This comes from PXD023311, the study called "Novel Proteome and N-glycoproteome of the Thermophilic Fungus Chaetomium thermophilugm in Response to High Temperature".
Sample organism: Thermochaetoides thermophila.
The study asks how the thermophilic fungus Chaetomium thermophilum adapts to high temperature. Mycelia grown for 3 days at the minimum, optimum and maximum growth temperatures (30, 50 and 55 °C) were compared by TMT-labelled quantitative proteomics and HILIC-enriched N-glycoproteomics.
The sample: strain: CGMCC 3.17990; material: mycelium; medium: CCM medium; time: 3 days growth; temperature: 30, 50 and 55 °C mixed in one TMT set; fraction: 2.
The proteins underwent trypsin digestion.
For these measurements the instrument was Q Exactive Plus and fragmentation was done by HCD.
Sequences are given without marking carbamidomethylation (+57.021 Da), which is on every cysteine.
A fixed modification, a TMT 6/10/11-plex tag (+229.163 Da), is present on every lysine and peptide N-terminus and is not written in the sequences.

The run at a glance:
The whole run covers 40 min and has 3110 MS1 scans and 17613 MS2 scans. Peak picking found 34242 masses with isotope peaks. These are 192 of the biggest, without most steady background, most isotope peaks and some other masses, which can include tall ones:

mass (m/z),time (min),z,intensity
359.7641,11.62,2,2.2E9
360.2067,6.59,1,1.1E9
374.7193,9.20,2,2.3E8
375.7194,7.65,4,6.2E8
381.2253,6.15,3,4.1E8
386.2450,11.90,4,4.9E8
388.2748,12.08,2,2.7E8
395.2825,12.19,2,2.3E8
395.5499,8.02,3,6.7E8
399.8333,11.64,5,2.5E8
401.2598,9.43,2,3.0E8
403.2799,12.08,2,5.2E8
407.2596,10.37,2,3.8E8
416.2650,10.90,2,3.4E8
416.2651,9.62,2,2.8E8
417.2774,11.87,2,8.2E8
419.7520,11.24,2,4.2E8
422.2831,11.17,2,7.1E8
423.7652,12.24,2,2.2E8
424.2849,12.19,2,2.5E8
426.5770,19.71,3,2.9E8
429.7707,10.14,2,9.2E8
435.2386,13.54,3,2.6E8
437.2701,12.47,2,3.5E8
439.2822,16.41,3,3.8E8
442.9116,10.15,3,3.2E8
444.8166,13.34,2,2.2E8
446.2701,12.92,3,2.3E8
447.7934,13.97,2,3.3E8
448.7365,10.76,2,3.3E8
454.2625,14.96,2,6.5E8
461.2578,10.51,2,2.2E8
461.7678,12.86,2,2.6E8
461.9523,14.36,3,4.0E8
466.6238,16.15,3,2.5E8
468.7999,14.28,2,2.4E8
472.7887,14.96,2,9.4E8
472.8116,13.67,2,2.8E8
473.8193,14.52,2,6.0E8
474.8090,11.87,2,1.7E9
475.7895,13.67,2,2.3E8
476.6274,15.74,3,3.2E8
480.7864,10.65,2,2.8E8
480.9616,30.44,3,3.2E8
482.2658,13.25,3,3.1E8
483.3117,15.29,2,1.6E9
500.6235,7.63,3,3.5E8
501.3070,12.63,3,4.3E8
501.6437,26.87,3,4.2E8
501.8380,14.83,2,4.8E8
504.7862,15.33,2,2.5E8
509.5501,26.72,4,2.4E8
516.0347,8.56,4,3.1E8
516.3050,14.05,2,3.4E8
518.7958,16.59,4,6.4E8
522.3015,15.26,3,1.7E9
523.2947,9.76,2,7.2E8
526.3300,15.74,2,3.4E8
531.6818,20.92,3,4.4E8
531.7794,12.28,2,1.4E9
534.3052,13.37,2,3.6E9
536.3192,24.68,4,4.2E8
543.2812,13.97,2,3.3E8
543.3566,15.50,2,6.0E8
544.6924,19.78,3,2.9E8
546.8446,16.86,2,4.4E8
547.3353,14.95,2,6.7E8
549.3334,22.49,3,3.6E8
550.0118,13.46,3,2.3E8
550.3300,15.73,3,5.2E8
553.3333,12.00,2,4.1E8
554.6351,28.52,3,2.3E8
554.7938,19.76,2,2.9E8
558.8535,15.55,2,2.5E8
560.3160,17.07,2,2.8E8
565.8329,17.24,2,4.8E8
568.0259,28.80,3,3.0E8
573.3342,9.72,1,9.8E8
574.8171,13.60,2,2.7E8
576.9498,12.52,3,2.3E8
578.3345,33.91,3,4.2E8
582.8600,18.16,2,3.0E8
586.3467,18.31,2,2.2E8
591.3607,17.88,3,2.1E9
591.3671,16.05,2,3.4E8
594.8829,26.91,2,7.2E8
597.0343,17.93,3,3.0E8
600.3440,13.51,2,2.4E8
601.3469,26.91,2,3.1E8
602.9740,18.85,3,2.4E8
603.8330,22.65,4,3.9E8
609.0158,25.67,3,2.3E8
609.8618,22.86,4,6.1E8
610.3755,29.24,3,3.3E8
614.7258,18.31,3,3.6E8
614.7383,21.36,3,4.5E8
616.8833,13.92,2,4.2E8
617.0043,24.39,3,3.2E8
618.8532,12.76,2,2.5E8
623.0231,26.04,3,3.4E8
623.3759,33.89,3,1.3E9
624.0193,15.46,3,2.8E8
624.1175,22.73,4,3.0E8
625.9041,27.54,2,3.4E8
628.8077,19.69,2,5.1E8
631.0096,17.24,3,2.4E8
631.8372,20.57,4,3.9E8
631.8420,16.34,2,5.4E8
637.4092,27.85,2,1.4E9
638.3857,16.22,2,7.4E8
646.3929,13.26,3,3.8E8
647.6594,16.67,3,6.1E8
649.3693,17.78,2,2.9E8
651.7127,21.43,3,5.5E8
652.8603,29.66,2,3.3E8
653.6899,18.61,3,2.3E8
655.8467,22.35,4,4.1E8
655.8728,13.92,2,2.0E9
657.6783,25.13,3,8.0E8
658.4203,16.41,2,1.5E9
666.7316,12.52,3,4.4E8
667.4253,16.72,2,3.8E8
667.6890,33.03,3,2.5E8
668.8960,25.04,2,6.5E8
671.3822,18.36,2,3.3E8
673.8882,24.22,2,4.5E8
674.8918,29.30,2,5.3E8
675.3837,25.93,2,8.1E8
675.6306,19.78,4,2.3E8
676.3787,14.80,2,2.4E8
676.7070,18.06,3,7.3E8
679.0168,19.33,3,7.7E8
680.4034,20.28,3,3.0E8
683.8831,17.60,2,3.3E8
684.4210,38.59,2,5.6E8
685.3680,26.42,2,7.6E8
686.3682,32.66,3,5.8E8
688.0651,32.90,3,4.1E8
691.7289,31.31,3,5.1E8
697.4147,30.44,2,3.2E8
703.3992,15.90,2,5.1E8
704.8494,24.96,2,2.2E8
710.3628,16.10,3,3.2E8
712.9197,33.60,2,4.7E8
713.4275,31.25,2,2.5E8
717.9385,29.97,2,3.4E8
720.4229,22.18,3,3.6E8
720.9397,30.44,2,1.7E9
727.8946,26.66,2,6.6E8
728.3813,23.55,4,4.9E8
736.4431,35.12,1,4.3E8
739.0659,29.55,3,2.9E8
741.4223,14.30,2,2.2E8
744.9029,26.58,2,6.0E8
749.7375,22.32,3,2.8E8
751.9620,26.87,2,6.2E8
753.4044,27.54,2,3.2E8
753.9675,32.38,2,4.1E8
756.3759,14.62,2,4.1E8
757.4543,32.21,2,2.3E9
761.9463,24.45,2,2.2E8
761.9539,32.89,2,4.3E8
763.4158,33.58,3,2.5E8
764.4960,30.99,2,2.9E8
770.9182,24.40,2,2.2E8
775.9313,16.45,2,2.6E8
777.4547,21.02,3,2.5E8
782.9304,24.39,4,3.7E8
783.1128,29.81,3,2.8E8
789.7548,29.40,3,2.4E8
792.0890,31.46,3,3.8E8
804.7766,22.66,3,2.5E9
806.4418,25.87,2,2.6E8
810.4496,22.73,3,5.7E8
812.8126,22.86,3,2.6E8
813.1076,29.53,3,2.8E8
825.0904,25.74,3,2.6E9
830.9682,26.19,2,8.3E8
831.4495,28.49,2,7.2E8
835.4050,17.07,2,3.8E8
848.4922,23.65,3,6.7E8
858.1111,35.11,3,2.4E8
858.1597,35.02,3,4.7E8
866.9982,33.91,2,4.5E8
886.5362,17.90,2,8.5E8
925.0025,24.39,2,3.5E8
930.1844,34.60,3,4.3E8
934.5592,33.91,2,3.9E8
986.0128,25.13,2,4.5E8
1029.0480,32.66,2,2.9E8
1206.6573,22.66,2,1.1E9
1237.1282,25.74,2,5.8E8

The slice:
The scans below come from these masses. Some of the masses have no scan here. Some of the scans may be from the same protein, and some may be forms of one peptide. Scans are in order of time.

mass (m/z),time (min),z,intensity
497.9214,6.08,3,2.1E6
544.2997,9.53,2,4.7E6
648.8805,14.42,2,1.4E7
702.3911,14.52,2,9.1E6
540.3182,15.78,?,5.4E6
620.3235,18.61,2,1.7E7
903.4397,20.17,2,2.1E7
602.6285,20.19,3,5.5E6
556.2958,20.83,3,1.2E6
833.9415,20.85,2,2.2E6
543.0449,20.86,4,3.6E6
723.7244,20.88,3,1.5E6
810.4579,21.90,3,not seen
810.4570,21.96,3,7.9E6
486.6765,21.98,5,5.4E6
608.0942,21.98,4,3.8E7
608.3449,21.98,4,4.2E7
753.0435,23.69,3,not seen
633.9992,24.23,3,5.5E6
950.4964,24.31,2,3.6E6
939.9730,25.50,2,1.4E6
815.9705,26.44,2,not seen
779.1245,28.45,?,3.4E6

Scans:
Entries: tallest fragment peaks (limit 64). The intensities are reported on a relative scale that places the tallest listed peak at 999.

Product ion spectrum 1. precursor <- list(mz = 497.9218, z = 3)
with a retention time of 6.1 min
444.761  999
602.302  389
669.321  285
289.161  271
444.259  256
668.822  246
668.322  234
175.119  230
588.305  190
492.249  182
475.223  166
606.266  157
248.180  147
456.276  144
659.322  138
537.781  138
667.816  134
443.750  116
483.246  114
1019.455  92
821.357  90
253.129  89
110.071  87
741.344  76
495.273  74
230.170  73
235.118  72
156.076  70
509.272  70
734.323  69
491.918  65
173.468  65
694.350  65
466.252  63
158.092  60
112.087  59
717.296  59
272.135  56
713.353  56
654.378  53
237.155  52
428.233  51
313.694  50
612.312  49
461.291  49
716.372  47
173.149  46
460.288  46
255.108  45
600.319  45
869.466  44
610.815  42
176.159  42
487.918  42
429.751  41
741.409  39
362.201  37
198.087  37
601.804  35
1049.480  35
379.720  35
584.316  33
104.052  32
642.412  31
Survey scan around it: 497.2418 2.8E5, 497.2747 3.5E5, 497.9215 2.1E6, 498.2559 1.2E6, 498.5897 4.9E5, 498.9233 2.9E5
Explained peaks:
* 175.119 = y1+
* 289.161 = y2+
* 475.223 = y4+
* 606.266 = y5+
* 734.323 = y6+
* 821.357 = y7+
* 1019.455 = y9+
* 237.155 = b2++
* 379.720 = b5++
* 443.750 = b6++
* 509.272 = b7++
* 537.781 = b8++
* 602.302 = b9++
* 659.322 = b10++
* 158.092 = y1-NH3+
* 272.135 = y2-NH3+
* 717.296 = y6-NH3+
* 456.276 = b2-NH3+
* 654.378 = b4-NH3+
* 741.409 = b5-NH3+
* 869.466 = b6-NH3+
* 491.918 = precursor-H2O+++
* 492.249 = precursor-NH3+++
* 104.052 = imm(M)
* 112.087 = imm(R-NH3)
* 230.170 = whole tag
Sequences that fit:
1) SRPTSQMGENR [very high]
Source protein: ubiquitinyl hydrolase 1 (CTHT_0028630, G0S7S3, Chaetomium thermophilum)

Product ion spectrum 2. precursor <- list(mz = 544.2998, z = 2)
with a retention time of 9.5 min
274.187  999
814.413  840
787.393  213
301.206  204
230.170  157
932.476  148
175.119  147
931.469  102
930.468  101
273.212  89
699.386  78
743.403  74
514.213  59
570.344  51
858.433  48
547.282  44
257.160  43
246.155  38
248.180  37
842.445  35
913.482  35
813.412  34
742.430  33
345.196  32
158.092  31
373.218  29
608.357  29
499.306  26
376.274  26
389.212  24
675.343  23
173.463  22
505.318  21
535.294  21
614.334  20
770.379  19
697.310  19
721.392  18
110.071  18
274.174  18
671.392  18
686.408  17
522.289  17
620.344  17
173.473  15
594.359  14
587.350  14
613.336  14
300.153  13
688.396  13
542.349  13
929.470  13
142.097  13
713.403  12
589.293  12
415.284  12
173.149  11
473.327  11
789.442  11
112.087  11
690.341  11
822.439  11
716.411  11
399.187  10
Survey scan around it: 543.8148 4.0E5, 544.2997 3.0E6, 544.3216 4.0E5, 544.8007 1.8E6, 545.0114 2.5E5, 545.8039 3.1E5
Explained peaks:
* 175.119 = y1+
* 274.187 = y2+
* 389.212 = y3+
* 589.293 = y5+
* 690.341 = y6+
* 787.393 = y7+
* 301.206 = b1+
* 499.306 = b3+
* 570.344 = b4+
* 699.386 = b5+
* 814.413 = b6+
* 913.482 = b7+
* 158.092 = y1-NH3+
* 257.160 = y2-NH3+
* 273.212 = a1+
* 542.349 = a4+
* 671.392 = a5+
* 535.294 = precursor-H2O++
* 399.187 = int PTAE
* 514.213 = int PTAED
* 112.087 = imm(R-NH3)
* 230.170 = whole tag
Sequences that fit:
1) APTAEDVR [very high]
Source protein: Putative pre-mRNA splicing protein (CTHT_0038140, G0S8A6, Chaetomium thermophilum)

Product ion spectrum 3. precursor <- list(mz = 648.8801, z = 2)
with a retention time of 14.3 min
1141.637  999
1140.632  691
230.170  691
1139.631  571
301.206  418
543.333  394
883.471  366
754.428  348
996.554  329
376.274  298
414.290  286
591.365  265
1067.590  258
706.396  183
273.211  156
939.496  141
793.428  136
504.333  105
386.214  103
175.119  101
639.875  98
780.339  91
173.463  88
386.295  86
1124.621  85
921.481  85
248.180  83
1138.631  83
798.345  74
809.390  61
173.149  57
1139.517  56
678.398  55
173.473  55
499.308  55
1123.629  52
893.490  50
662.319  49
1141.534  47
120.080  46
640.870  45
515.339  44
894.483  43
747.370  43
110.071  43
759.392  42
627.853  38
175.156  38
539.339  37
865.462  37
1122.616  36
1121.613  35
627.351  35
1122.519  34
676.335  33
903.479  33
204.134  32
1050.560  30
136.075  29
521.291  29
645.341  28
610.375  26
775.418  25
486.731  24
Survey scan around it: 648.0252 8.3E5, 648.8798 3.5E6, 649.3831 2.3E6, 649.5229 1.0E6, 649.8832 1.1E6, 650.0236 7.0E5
Explained peaks:
* 376.274 = y1+
* 504.333 = y2+
* 591.365 = y3+
* 754.428 = y4+
* 883.471 = y5+
* 996.554 = y6+
* 301.206 = b1+
* 414.290 = b2+
* 543.333 = b3+
* 706.396 = b4+
* 793.428 = b5+
* 921.481 = b6+
* 865.462 = y5-H2O+
* 775.418 = b5-H2O+
* 903.479 = b6-H2O+
* 273.211 = a1+
* 386.295 = a2+
* 515.339 = a3+
* 678.398 = a4+
* 893.490 = a6+
* 639.875 = precursor-H2O++
* 136.075 = imm(Y)
* 230.170 = whole tag
Sequences that fit:
1) AIEYSQK [very high]
Source protein: Ribosomal protein S15-like protein (CTHT_0006540, G0RYF8, Chaetomium thermophilum)

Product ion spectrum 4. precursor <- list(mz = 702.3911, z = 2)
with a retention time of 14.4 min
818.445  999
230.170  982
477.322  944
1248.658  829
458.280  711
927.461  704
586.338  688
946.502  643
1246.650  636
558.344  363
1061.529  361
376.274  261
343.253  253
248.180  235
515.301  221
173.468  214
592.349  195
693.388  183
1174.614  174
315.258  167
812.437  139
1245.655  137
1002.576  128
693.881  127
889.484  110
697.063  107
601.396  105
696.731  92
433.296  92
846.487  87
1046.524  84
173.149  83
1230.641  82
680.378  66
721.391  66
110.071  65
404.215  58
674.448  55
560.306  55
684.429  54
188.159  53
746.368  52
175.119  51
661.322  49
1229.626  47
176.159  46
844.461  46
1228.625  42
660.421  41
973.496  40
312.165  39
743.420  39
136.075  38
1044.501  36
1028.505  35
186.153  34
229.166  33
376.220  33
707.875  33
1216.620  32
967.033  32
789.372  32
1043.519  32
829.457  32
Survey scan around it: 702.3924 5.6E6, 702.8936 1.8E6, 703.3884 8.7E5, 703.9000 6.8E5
Explained peaks:
* 376.274 = y1+
* 477.322 = y2+
* 592.349 = y3+
* 721.391 = y4+
* 818.445 = y5+
* 889.484 = y6+
* 946.502 = y7+
* 1061.529 = y8+
* 343.253 = b1+
* 458.280 = b2+
* 515.301 = b3+
* 586.338 = b4+
* 812.437 = b6+
* 927.461 = b7+
* 1028.505 = b8+
* 1043.519 = y8-H2O+
* 1044.501 = y8-NH3+
* 315.258 = a1+
* 558.344 = a4+
* 693.388 = precursor-H2O++
* 693.881 = precursor-NH3++
* 230.170 = whole tag
Sequences that fit:
1) LDGAPEDTK [very high]
Source protein: Clathrin heavy chain (CTHT_0072960, G0SHQ1, Chaetomium thermophilum)

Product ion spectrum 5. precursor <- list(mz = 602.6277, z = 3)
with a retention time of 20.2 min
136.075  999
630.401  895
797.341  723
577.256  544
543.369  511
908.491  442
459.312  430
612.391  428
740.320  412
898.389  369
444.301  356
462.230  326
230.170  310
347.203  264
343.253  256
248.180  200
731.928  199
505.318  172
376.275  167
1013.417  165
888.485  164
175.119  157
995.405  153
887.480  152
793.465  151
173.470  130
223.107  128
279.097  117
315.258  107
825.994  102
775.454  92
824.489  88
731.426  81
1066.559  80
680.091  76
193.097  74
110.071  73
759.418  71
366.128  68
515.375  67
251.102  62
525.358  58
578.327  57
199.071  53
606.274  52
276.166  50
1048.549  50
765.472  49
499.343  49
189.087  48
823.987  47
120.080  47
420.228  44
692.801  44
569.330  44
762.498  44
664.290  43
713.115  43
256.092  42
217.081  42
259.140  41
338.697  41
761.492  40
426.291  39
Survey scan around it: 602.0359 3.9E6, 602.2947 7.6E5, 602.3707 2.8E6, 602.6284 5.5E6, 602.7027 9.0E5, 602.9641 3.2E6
Explained peaks:
* 175.119 = y1+
* 276.166 = y2+
* 347.203 = y3+
* 462.230 = y4+
* 577.256 = y5+
* 740.320 = y6+
* 797.341 = y7+
* 898.389 = y8+
* 1013.417 = y9+
* 343.253 = b1+
* 444.301 = b2+
* 543.369 = b3+
* 630.401 = b4+
* 793.465 = b5+
* 908.491 = b6+
* 1066.559 = b8+
* 259.140 = y2-NH3+
* 223.107 = y4-NH3++
* 995.405 = y9-H2O+
* 426.291 = b2-H2O+
* 525.358 = b3-H2O+
* 612.391 = b4-H2O+
* 775.454 = b5-H2O+
* 1048.549 = b8-H2O+
* 315.258 = a1+
* 515.375 = a3+
* 765.472 = a5+
* 189.087 = int DT-CO
* 199.071 = int DT-H2O
* 217.081 = int DT
* 251.102 = int SY
* 279.097 = int YD
* 366.128 = int SYD
* 136.075 = imm(Y)
* 230.170 = whole tag
Sequences that fit:
1) ITVSYDTGYDDATR [very high]
Source protein: Uncharacterized protein (CTHT_0068470, G0SH28, Chaetomium thermophilum)

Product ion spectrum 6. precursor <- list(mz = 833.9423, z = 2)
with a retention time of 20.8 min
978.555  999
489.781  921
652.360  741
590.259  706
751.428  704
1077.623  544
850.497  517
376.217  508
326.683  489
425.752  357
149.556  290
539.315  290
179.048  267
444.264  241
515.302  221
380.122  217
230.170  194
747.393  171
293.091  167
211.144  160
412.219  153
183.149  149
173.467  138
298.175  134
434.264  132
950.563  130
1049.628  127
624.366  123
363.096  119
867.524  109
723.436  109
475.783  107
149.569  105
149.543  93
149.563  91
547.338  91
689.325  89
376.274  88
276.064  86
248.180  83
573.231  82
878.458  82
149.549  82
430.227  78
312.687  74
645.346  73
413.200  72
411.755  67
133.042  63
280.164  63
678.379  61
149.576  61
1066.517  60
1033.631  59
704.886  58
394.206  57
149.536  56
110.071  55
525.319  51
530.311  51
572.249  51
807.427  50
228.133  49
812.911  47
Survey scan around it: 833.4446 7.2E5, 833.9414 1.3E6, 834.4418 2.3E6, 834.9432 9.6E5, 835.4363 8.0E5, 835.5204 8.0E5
Explained peaks:
* 179.048 = y1+
* 293.091 = y2+
* 380.122 = y3+
* 590.259 = y5+
* 689.325 = y6+
* 444.264 = b2+
* 515.302 = b3+
* 652.360 = b4+
* 751.428 = b5+
* 850.497 = b6+
* 425.752 = b6++
* 978.555 = b7+
* 489.781 = b7++
* 1077.623 = b8+
* 539.315 = b8++
* 276.064 = y2-NH3+
* 363.096 = y3-NH3+
* 572.249 = y5-H2O+
* 573.231 = y5-NH3+
* 530.311 = b8-H2O++
* 624.366 = a4+
* 723.436 = a5+
* 950.563 = a7+
* 1049.628 = a8+
* 183.149 = int PL-CO
* 211.144 = int PL
* 228.133 = int VQ
* 280.164 = int PLS-H2O
* 298.175 = int PLS
* 412.219 = int PLSN
* 110.071 = imm(H)
* 133.042 = imm(C(cam))
* 230.170 = whole tag
Sequences that fit:
1) VDAHVVQVPLSNC [very high]
Source protein: Uncharacterized protein (CTHT_0068470, G0SH28, Chaetomium thermophilum)

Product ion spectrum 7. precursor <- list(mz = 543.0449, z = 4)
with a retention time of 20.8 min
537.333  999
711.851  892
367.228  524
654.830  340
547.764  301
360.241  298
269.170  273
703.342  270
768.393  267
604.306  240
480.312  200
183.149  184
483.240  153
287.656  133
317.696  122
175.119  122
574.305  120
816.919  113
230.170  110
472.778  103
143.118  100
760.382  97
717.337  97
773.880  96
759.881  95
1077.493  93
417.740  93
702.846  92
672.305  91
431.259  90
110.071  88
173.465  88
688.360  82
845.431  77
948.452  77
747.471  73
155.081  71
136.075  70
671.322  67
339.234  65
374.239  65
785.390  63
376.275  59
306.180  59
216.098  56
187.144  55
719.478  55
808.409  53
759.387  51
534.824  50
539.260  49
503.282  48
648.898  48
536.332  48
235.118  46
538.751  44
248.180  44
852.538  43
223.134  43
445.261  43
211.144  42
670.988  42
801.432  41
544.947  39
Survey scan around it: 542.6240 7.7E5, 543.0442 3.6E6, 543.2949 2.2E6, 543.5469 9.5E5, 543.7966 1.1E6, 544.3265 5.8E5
Explained peaks:
* 175.119 = y1+
* 445.261 = y3+
* 223.134 = y3++
* 574.305 = y4+
* 287.656 = y4++
* 483.240 = y7++
* 547.764 = y8++
* 604.306 = y9++
* 654.830 = y10++
* 711.851 = y11++
* 768.393 = y12++
* 816.919 = y13++
* 544.947 = y13+++
* 845.431 = y14++
* 367.228 = b1+
* 480.312 = b2+
* 537.333 = b3+
* 269.170 = b3++
* 317.696 = b4++
* 747.471 = b5+
* 374.239 = b5++
* 431.259 = b6++
* 671.322 = y5-H2O+
* 672.305 = y5-NH3+
* 785.390 = y6-NH3+
* 948.452 = y7-NH3+
* 1077.493 = y8-NH3+
* 702.846 = y11-H2O++
* 703.342 = y11-NH3++
* 759.387 = y12-H2O++
* 759.881 = y12-NH3++
* 808.409 = y13-NH3++
* 472.778 = b7-H2O++
* 339.234 = a1+
* 719.478 = a5+
* 155.081 = int GP
* 183.149 = int PI-CO
* 211.144 = int PI
* 216.098 = int NT
* 110.071 = imm(H)
* 136.075 = imm(Y)
* 230.170 = whole tag
* 760.382 = y12-NH3++ iso1
Sequences that fit:
1) HLGPINTIEYIDENRR [very high]
Source protein: Uncharacterized protein (CTHT_0017830, G0S2N1, Chaetomium thermophilum)

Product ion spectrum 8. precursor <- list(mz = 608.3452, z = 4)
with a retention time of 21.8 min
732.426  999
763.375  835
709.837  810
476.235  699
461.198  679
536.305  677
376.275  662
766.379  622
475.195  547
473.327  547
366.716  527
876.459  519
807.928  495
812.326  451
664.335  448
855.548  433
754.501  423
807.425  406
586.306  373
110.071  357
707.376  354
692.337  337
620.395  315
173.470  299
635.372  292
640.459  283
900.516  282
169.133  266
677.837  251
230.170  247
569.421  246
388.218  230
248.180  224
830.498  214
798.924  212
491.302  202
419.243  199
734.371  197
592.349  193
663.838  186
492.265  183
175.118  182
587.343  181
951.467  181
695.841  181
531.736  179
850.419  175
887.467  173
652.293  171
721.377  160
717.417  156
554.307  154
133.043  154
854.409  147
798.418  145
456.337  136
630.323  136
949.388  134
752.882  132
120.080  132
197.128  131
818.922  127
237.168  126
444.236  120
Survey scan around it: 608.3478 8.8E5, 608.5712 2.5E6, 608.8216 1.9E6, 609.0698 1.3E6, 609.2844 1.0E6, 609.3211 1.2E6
Explained peaks:
* 376.275 = y1+
* 473.327 = y2+
* 237.168 = y2++
* 620.395 = y3+
* 807.425 = b12++
* 798.418 = b12-H2O++
* 110.071 = imm(H)
* 120.080 = imm(F)
* 230.170 = whole tag
* 798.924 = b12-H2O++ iso1
* 807.928 = b12++ iso1
Sequences that fit:
1) LHIVEVDHPETNPVFPK isolated at M+1 [low]
Source protein: Clathrin heavy chain (CTHT_0072960, G0SHQ1, Chaetomium thermophilum), if the peptide is right

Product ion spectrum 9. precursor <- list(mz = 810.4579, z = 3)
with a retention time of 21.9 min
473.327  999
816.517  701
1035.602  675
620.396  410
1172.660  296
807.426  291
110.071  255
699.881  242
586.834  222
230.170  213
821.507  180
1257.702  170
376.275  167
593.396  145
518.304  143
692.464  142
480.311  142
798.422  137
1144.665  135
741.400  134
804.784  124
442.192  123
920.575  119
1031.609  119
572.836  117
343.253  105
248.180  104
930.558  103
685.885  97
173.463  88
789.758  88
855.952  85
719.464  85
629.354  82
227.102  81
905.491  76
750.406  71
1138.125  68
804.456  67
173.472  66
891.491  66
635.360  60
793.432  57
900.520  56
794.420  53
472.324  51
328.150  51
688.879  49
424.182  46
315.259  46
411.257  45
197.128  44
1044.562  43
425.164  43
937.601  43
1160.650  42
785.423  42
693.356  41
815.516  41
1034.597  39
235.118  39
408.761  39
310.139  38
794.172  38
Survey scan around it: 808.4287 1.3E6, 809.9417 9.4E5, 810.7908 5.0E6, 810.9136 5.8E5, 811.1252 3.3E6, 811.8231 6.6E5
Explained peaks:
* 376.275 = y1+
* 473.327 = y2+
* 620.396 = y3+
* 719.464 = y4+
* 816.517 = y5+
* 408.761 = y5++
* 930.558 = y6+
* 1031.609 = y7+
* 1160.650 = y8+
* 1257.702 = y9+
* 629.354 = y9++
* 343.253 = b1+
* 480.311 = b2+
* 593.396 = b3+
* 692.464 = b4+
* 821.507 = b5+
* 411.257 = b5++
* 920.575 = b6+
* 1035.602 = b7+
* 518.304 = b7++
* 1172.660 = b8+
* 586.834 = b8++
* 635.360 = b9++
* 699.881 = b10++
* 750.406 = b11++
* 807.426 = b12++
* 855.952 = b13++
* 905.491 = b14++
* 688.879 = y10-H2O++
* 741.400 = b11-H2O++
* 798.422 = b12-H2O++
* 315.259 = a1+
* 1144.665 = a8+
* 804.456 = precursor-H2O+++
* 804.784 = precursor-NH3+++
* 197.128 = int PV
* 227.102 = int PE
* 235.118 = int HP
* 310.139 = int PET-H2O
* 328.150 = int PET
* 442.192 = int PETN
* 110.071 = imm(H)
* 230.170 = whole tag
Sequences that fit:
1) LHIVEVDHPETNPVFPK [very high]
Source protein: Clathrin heavy chain (CTHT_0072960, G0SHQ1, Chaetomium thermophilum)

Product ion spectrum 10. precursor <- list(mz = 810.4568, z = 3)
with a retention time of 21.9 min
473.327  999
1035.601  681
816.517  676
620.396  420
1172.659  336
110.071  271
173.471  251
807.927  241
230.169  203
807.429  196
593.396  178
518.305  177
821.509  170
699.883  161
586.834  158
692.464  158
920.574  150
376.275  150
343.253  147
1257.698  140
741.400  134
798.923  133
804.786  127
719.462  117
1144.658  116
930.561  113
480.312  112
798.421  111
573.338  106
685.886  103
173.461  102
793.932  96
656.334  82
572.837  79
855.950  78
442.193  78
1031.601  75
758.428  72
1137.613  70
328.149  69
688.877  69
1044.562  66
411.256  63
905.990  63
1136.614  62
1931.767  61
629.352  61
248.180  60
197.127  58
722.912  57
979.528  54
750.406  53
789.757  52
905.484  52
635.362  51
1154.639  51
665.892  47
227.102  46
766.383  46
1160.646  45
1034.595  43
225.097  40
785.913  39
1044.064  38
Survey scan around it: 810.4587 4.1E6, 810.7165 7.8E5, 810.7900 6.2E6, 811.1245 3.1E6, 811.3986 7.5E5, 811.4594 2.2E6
The same precursor as scan 9 and at about the same time. Shared peaks include scan 9's y3+, y4+, y5+, y6+, y7+, y8+, y9+ and y9++.
Explained peaks:
* 376.275 = y1+
* 473.327 = y2+
* 620.396 = y3+
* 719.462 = y4+
* 816.517 = y5+
* 930.561 = y6+
* 1031.601 = y7+
* 1160.646 = y8+
* 1257.698 = y9+
* 629.352 = y9++
* 1044.064 = y16++
* 343.253 = b1+
* 480.312 = b2+
* 593.396 = b3+
* 692.464 = b4+
* 821.509 = b5+
* 411.256 = b5++
* 920.574 = b6+
* 1035.601 = b7+
* 518.305 = b7++
* 1172.659 = b8+
* 586.834 = b8++
* 635.362 = b9++
* 699.883 = b10++
* 750.406 = b11++
* 807.429 = b12++
* 855.950 = b13++
* 905.484 = b14++
* 688.877 = y10-H2O++
* 1154.639 = b8-H2O+
* 741.400 = b11-H2O++
* 798.421 = b12-H2O++
* 1144.658 = a8+
* 804.786 = precursor-NH3+++
* 197.127 = int PV
* 227.102 = int PE
* 328.149 = int PET
* 442.193 = int PETN
* 110.071 = imm(H)
* 230.169 = whole tag
* 798.923 = b12-H2O++ iso1
* 807.927 = b12++ iso1
* 905.990 = b14++ iso1
* 1044.562 = y16++ iso1
Sequences that fit:
1) LHIVEVDHPETNPVFPK [very high]
Source protein: Clathrin heavy chain (CTHT_0072960, G0SHQ1, Chaetomium thermophilum)

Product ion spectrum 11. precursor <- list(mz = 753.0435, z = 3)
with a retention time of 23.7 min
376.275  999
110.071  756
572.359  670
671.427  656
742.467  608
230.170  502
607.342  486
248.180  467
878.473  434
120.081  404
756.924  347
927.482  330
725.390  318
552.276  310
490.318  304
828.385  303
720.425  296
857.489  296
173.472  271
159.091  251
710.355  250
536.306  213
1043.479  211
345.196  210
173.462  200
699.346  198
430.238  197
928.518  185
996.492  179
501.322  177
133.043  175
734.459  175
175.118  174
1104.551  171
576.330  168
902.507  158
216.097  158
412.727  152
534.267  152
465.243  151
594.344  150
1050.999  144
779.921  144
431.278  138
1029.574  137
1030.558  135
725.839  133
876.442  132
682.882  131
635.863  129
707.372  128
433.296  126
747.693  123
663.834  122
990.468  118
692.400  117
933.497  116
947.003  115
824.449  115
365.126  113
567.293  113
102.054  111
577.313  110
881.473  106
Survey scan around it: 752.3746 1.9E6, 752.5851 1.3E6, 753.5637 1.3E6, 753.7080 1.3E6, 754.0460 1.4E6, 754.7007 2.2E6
Explained peaks:
* 376.275 = y1+
* 594.344 = y2+
* 725.390 = y3+
* 824.449 = y4+
* 412.727 = y4++
* 881.473 = y5+
* 501.322 = b3+
* 572.359 = b4+
* 671.427 = b5+
* 742.467 = b6+
* 1104.551 = b9+
* 576.330 = y2-H2O+
* 577.313 = y2-NH3+
* 707.372 = y3-H2O+
* 133.043 = imm(C(cam))
* 159.091 = imm(W)
* 230.170 = whole tag
Sequences that fit:
1) SLAAVACSDGTNGVMW[Dioxidation]K [high]
Source protein: Uncharacterized protein (CTHT_0068470, G0SH28, Chaetomium thermophilum)

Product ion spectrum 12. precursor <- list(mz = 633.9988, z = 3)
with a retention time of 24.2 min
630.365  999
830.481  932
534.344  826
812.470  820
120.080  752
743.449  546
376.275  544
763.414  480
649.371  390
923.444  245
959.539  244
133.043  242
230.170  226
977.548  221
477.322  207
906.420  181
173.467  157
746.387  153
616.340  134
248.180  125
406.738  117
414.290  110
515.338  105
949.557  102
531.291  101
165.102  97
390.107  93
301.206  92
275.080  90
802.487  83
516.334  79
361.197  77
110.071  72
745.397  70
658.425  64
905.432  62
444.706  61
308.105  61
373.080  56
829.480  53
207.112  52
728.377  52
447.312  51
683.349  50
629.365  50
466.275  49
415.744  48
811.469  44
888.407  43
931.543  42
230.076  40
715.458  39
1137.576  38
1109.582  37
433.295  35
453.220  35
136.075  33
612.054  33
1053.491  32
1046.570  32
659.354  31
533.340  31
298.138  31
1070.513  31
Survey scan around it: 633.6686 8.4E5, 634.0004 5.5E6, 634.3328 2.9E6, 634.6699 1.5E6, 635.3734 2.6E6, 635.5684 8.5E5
Explained peaks:
* 376.275 = y1+
* 477.322 = y2+
* 534.344 = y3+
* 649.371 = y4+
* 763.414 = y5+
* 923.444 = y6+
* 1070.513 = y7+
* 301.206 = b1+
* 414.290 = b2+
* 515.338 = b3+
* 630.365 = b4+
* 743.449 = b5+
* 830.481 = b6+
* 977.548 = b7+
* 1137.576 = b8+
* 516.334 = y3-H2O+
* 745.397 = y5-H2O+
* 746.387 = y5-NH3+
* 905.432 = y6-H2O+
* 906.420 = y6-NH3+
* 453.220 = y6-H2O++
* 1053.491 = y7-NH3+
* 812.470 = b6-H2O+
* 959.539 = b7-H2O+
* 715.458 = a5+
* 802.487 = a6+
* 949.557 = a7+
* 1109.582 = a8+
* 230.076 = int ND
* 275.080 = int CN
* 308.105 = int FC
* 390.107 = int CND
* 120.080 = imm(F)
* 133.043 = imm(C(cam))
* 230.170 = whole tag
Sequences that fit:
1) AITDLSFCNDGTK [very high]
Source protein: Uncharacterized protein (CTHT_0017830, G0S2N1, Chaetomium thermophilum)

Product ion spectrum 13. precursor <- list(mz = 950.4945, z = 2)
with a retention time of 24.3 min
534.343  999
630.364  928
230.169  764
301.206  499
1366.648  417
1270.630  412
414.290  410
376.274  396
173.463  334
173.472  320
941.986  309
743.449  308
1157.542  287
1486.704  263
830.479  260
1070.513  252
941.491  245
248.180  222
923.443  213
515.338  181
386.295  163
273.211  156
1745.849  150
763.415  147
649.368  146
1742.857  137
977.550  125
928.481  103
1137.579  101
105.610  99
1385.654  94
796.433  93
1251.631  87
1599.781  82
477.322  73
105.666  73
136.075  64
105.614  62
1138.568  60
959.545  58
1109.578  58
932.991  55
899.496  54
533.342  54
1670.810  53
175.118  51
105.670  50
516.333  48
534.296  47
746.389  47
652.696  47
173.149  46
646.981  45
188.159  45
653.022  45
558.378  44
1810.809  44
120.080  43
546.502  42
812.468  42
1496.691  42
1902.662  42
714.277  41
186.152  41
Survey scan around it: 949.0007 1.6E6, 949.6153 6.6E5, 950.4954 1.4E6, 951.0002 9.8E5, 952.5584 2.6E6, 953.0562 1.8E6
The same neutral mass as scan 12, at another charge and at about the same time. Recurring here: that scan's b8+, y1+, y2+, y3+, y4+, y5+, y6+ and y7+.
Explained peaks:
* 376.274 = y1+
* 477.322 = y2+
* 534.343 = y3+
* 649.368 = y4+
* 763.415 = y5+
* 923.443 = y6+
* 1070.513 = y7+
* 1157.542 = y8+
* 1270.630 = y9+
* 1385.654 = y10+
* 1486.704 = y11+
* 1599.781 = y12+
* 301.206 = b1+
* 414.290 = b2+
* 515.338 = b3+
* 630.364 = b4+
* 743.449 = b5+
* 830.479 = b6+
* 977.550 = b7+
* 1137.579 = b8+
* 1251.631 = b9+
* 1366.648 = b10+
* 516.333 = y3-H2O+
* 746.389 = y5-NH3+
* 812.468 = b6-H2O+
* 959.545 = b7-H2O+
* 273.211 = a1+
* 386.295 = a2+
* 1109.578 = a8+
* 941.491 = precursor-H2O++
* 941.986 = precursor-NH3++
* 120.080 = imm(F)
* 230.169 = whole tag
Sequences that fit:
1) AITDLSFCNDGTK [very high]
Source protein: Uncharacterized protein (CTHT_0017830, G0S2N1, Chaetomium thermophilum)

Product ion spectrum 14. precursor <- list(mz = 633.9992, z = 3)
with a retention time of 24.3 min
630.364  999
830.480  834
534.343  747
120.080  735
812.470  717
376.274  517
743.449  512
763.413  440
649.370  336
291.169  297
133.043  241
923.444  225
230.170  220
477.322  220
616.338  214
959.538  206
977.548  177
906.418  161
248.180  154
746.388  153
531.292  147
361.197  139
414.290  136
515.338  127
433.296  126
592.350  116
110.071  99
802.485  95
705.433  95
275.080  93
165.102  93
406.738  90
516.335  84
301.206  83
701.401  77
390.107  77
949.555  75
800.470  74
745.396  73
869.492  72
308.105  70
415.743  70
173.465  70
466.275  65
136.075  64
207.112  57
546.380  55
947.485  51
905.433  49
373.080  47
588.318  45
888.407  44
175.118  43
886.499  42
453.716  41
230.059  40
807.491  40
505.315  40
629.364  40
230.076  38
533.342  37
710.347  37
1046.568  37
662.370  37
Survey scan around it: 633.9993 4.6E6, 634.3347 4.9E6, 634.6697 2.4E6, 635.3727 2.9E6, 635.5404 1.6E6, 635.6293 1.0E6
The same precursor as scan 12 and at about the same time. The peaks in common include that scan's b6+, b7+, y1+, y2+, y3+, y4+, y5+ and y6+.
Explained peaks:
* 376.274 = y1+
* 477.322 = y2+
* 534.343 = y3+
* 649.370 = y4+
* 763.413 = y5+
* 923.444 = y6+
* 301.206 = b1+
* 414.290 = b2+
* 515.338 = b3+
* 630.364 = b4+
* 743.449 = b5+
* 830.480 = b6+
* 977.548 = b7+
* 516.335 = y3-H2O+
* 745.396 = y5-H2O+
* 746.388 = y5-NH3+
* 905.433 = y6-H2O+
* 906.418 = y6-NH3+
* 453.716 = y6-NH3++
* 812.470 = b6-H2O+
* 959.538 = b7-H2O+
* 802.485 = a6+
* 949.555 = a7+
* 230.076 = int ND
* 275.080 = int CN
* 308.105 = int FC
* 390.107 = int CND
* 120.080 = imm(F)
* 133.043 = imm(C(cam))
* 230.170 = whole tag
Sequences that fit:
1) AITDLSFCNDGTK [very high]
Source protein: Uncharacterized protein (CTHT_0017830, G0S2N1, Chaetomium thermophilum)

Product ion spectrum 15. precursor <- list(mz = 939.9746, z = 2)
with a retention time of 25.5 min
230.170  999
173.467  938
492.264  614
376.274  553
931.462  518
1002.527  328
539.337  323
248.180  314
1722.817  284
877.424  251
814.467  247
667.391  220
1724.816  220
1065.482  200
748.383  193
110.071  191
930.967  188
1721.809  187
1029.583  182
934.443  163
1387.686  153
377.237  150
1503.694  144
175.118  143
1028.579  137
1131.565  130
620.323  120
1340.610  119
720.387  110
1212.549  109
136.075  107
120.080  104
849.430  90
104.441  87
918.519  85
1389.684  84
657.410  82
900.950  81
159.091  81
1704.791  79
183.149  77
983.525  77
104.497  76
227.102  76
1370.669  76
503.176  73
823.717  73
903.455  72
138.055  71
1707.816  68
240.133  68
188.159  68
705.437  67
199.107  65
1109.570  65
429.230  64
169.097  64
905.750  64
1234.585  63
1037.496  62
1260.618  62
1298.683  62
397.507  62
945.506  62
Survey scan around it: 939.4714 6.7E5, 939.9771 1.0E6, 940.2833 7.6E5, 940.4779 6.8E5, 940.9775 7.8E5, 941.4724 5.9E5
Explained peaks:
* 376.274 = y1+
* 539.337 = y2+
* 667.391 = y3+
* 814.467 = y4+
* 945.506 = y5+
* 1002.527 = y6+
* 1131.565 = y7+
* 1387.686 = y9+
* 377.237 = b1+
* 492.264 = b2+
* 620.323 = b3+
* 748.383 = b4+
* 877.424 = b5+
* 934.443 = b6+
* 1065.482 = b7+
* 1212.549 = b8+
* 1340.610 = b9+
* 1370.669 = y9-NH3+
* 720.387 = a4+
* 849.430 = a5+
* 1037.496 = a7+
* 930.967 = precursor-H2O++
* 931.462 = precursor-NH3++
* 120.080 = imm(F)
* 136.075 = imm(Y)
* 230.170 = whole tag
Sequences that fit:
1) FDQQEGMFQYK [very high]
Source protein: Spt20-like SEP domain-containing protein (CTHT_0007190, G0RYM2, Chaetomium thermophilum)

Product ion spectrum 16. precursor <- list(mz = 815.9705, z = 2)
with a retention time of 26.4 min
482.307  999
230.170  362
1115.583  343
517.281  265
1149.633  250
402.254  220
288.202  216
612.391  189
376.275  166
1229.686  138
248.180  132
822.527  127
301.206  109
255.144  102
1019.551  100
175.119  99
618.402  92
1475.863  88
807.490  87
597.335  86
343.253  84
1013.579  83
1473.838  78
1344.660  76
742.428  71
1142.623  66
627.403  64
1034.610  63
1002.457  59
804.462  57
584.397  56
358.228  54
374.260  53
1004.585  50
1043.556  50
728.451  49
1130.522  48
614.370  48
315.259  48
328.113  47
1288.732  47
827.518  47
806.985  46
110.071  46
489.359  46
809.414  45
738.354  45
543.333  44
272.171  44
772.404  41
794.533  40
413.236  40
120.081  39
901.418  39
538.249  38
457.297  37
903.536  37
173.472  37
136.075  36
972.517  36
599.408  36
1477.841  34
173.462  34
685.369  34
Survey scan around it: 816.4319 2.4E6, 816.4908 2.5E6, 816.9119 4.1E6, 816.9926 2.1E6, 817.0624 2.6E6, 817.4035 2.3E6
Explained peaks:
* 175.119 = y1+
* 272.171 = y2+
* 482.307 = y4+
* 597.335 = y5+
* 809.414 = y7+
* 1019.551 = y9+
* 1229.686 = y11+
* 301.206 = b1+
* 402.254 = b2+
* 612.391 = b4+
* 822.527 = b6+
* 1034.610 = b8+
* 1149.633 = b9+
* 255.144 = y2-NH3+
* 374.260 = a2+
* 584.397 = a4+
* 794.533 = a6+
* 328.113 = int PDD
* 538.249 = int PIPDD
* 230.170 = whole tag
Sequences that fit:
1) ATPLPIPDDPLPR [very high]
Source protein: Bromo domain-containing protein (CTHT_0058510, G0SCV5, Chaetomium thermophilum)
Further peaks fit a co-eluting peptide: LNGLTVADEIK (2+, m/z 815.99): y1+ 376.275, b2+ 457.297, y2+ 489.359, y3+ 618.402, b4+ 627.403, b5+ 728.451, y5+ 804.462, b6+ 827.518, y6+ 903.536, y7+ 1004.585, b8+ 1013.579, b9+ 1142.623, y10+ 1288.732

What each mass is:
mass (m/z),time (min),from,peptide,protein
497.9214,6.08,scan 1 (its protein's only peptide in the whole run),SRPTSQMGENR,ubiquitinyl hydrolase 1 (G0S7S3) (rests on one peptide)
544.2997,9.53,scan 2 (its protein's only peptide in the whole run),APTAEDVR,Putative pre-mRNA splicing protein (G0S8A6) (rests on one peptide)
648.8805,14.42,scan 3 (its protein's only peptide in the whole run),AIEYSQK,Ribosomal protein S15-like protein (G0RYF8) (rests on one peptide)
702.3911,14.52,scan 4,LDGAPEDTK,Clathrin heavy chain (G0SHQ1)
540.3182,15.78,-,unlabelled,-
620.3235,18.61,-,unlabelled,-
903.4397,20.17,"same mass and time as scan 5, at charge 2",ITVSYDTGYDDATR,Uncharacterized protein (G0SH28)
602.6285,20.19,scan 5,ITVSYDTGYDDATR,Uncharacterized protein (G0SH28)
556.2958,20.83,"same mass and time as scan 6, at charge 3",VDAHVVQVPLSNC,Uncharacterized protein (G0SH28)
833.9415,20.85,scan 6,VDAHVVQVPLSNC,Uncharacterized protein (G0SH28)
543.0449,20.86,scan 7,HLGPINTIEYIDENRR,Uncharacterized protein (G0S2N1)
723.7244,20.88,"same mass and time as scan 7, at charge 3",HLGPINTIEYIDENRR,Uncharacterized protein (G0S2N1)
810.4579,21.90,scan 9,LHIVEVDHPETNPVFPK,Clathrin heavy chain (G0SHQ1)
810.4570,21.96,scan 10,LHIVEVDHPETNPVFPK,Clathrin heavy chain (G0SHQ1)
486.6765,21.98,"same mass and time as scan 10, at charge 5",LHIVEVDHPETNPVFPK,Clathrin heavy chain (G0SHQ1)
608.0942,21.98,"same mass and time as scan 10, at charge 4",LHIVEVDHPETNPVFPK,Clathrin heavy chain (G0SHQ1)
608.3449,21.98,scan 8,LHIVEVDHPETNPVFPK isolated at M+1 (only a guess),"Clathrin heavy chain (G0SHQ1), if the peptide is right"
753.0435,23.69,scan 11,SLAAVACSDGTNGVMW[Dioxidation]K,Uncharacterized protein (G0SH28)
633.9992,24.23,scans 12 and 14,AITDLSFCNDGTK,Uncharacterized protein (G0S2N1)
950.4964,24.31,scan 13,AITDLSFCNDGTK,Uncharacterized protein (G0S2N1)
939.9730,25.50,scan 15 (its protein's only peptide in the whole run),FDQQEGMFQYK,Spt20-like SEP domain-containing protein (G0RYM2) (rests on one peptide)
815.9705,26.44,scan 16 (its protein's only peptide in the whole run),ATPLPIPDDPLPR,Bromo domain-containing protein (G0SCV5) (rests on one peptide)
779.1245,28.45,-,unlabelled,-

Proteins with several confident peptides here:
- Scans 4, 9 and 10: 2 peptides of Clathrin heavy chain (CTHT_0072960, G0SHQ1, Chaetomium thermophilum). These scans cover residues 211-219 and 233-249 of its 1682 residues. Scan 8 may belong here too.
- Scans 5, 6 and 11: 3 peptides of Uncharacterized protein (CTHT_0068470, G0SH28, Chaetomium thermophilum). These scans cover residues 19-49 and 124-136 of its 138 residues.
- Scans 7, 12, 13 and 14: 2 peptides of Uncharacterized protein (CTHT_0017830, G0S2N1, Chaetomium thermophilum). These scans cover residues 298-310 and 382-397 of its 547 residues.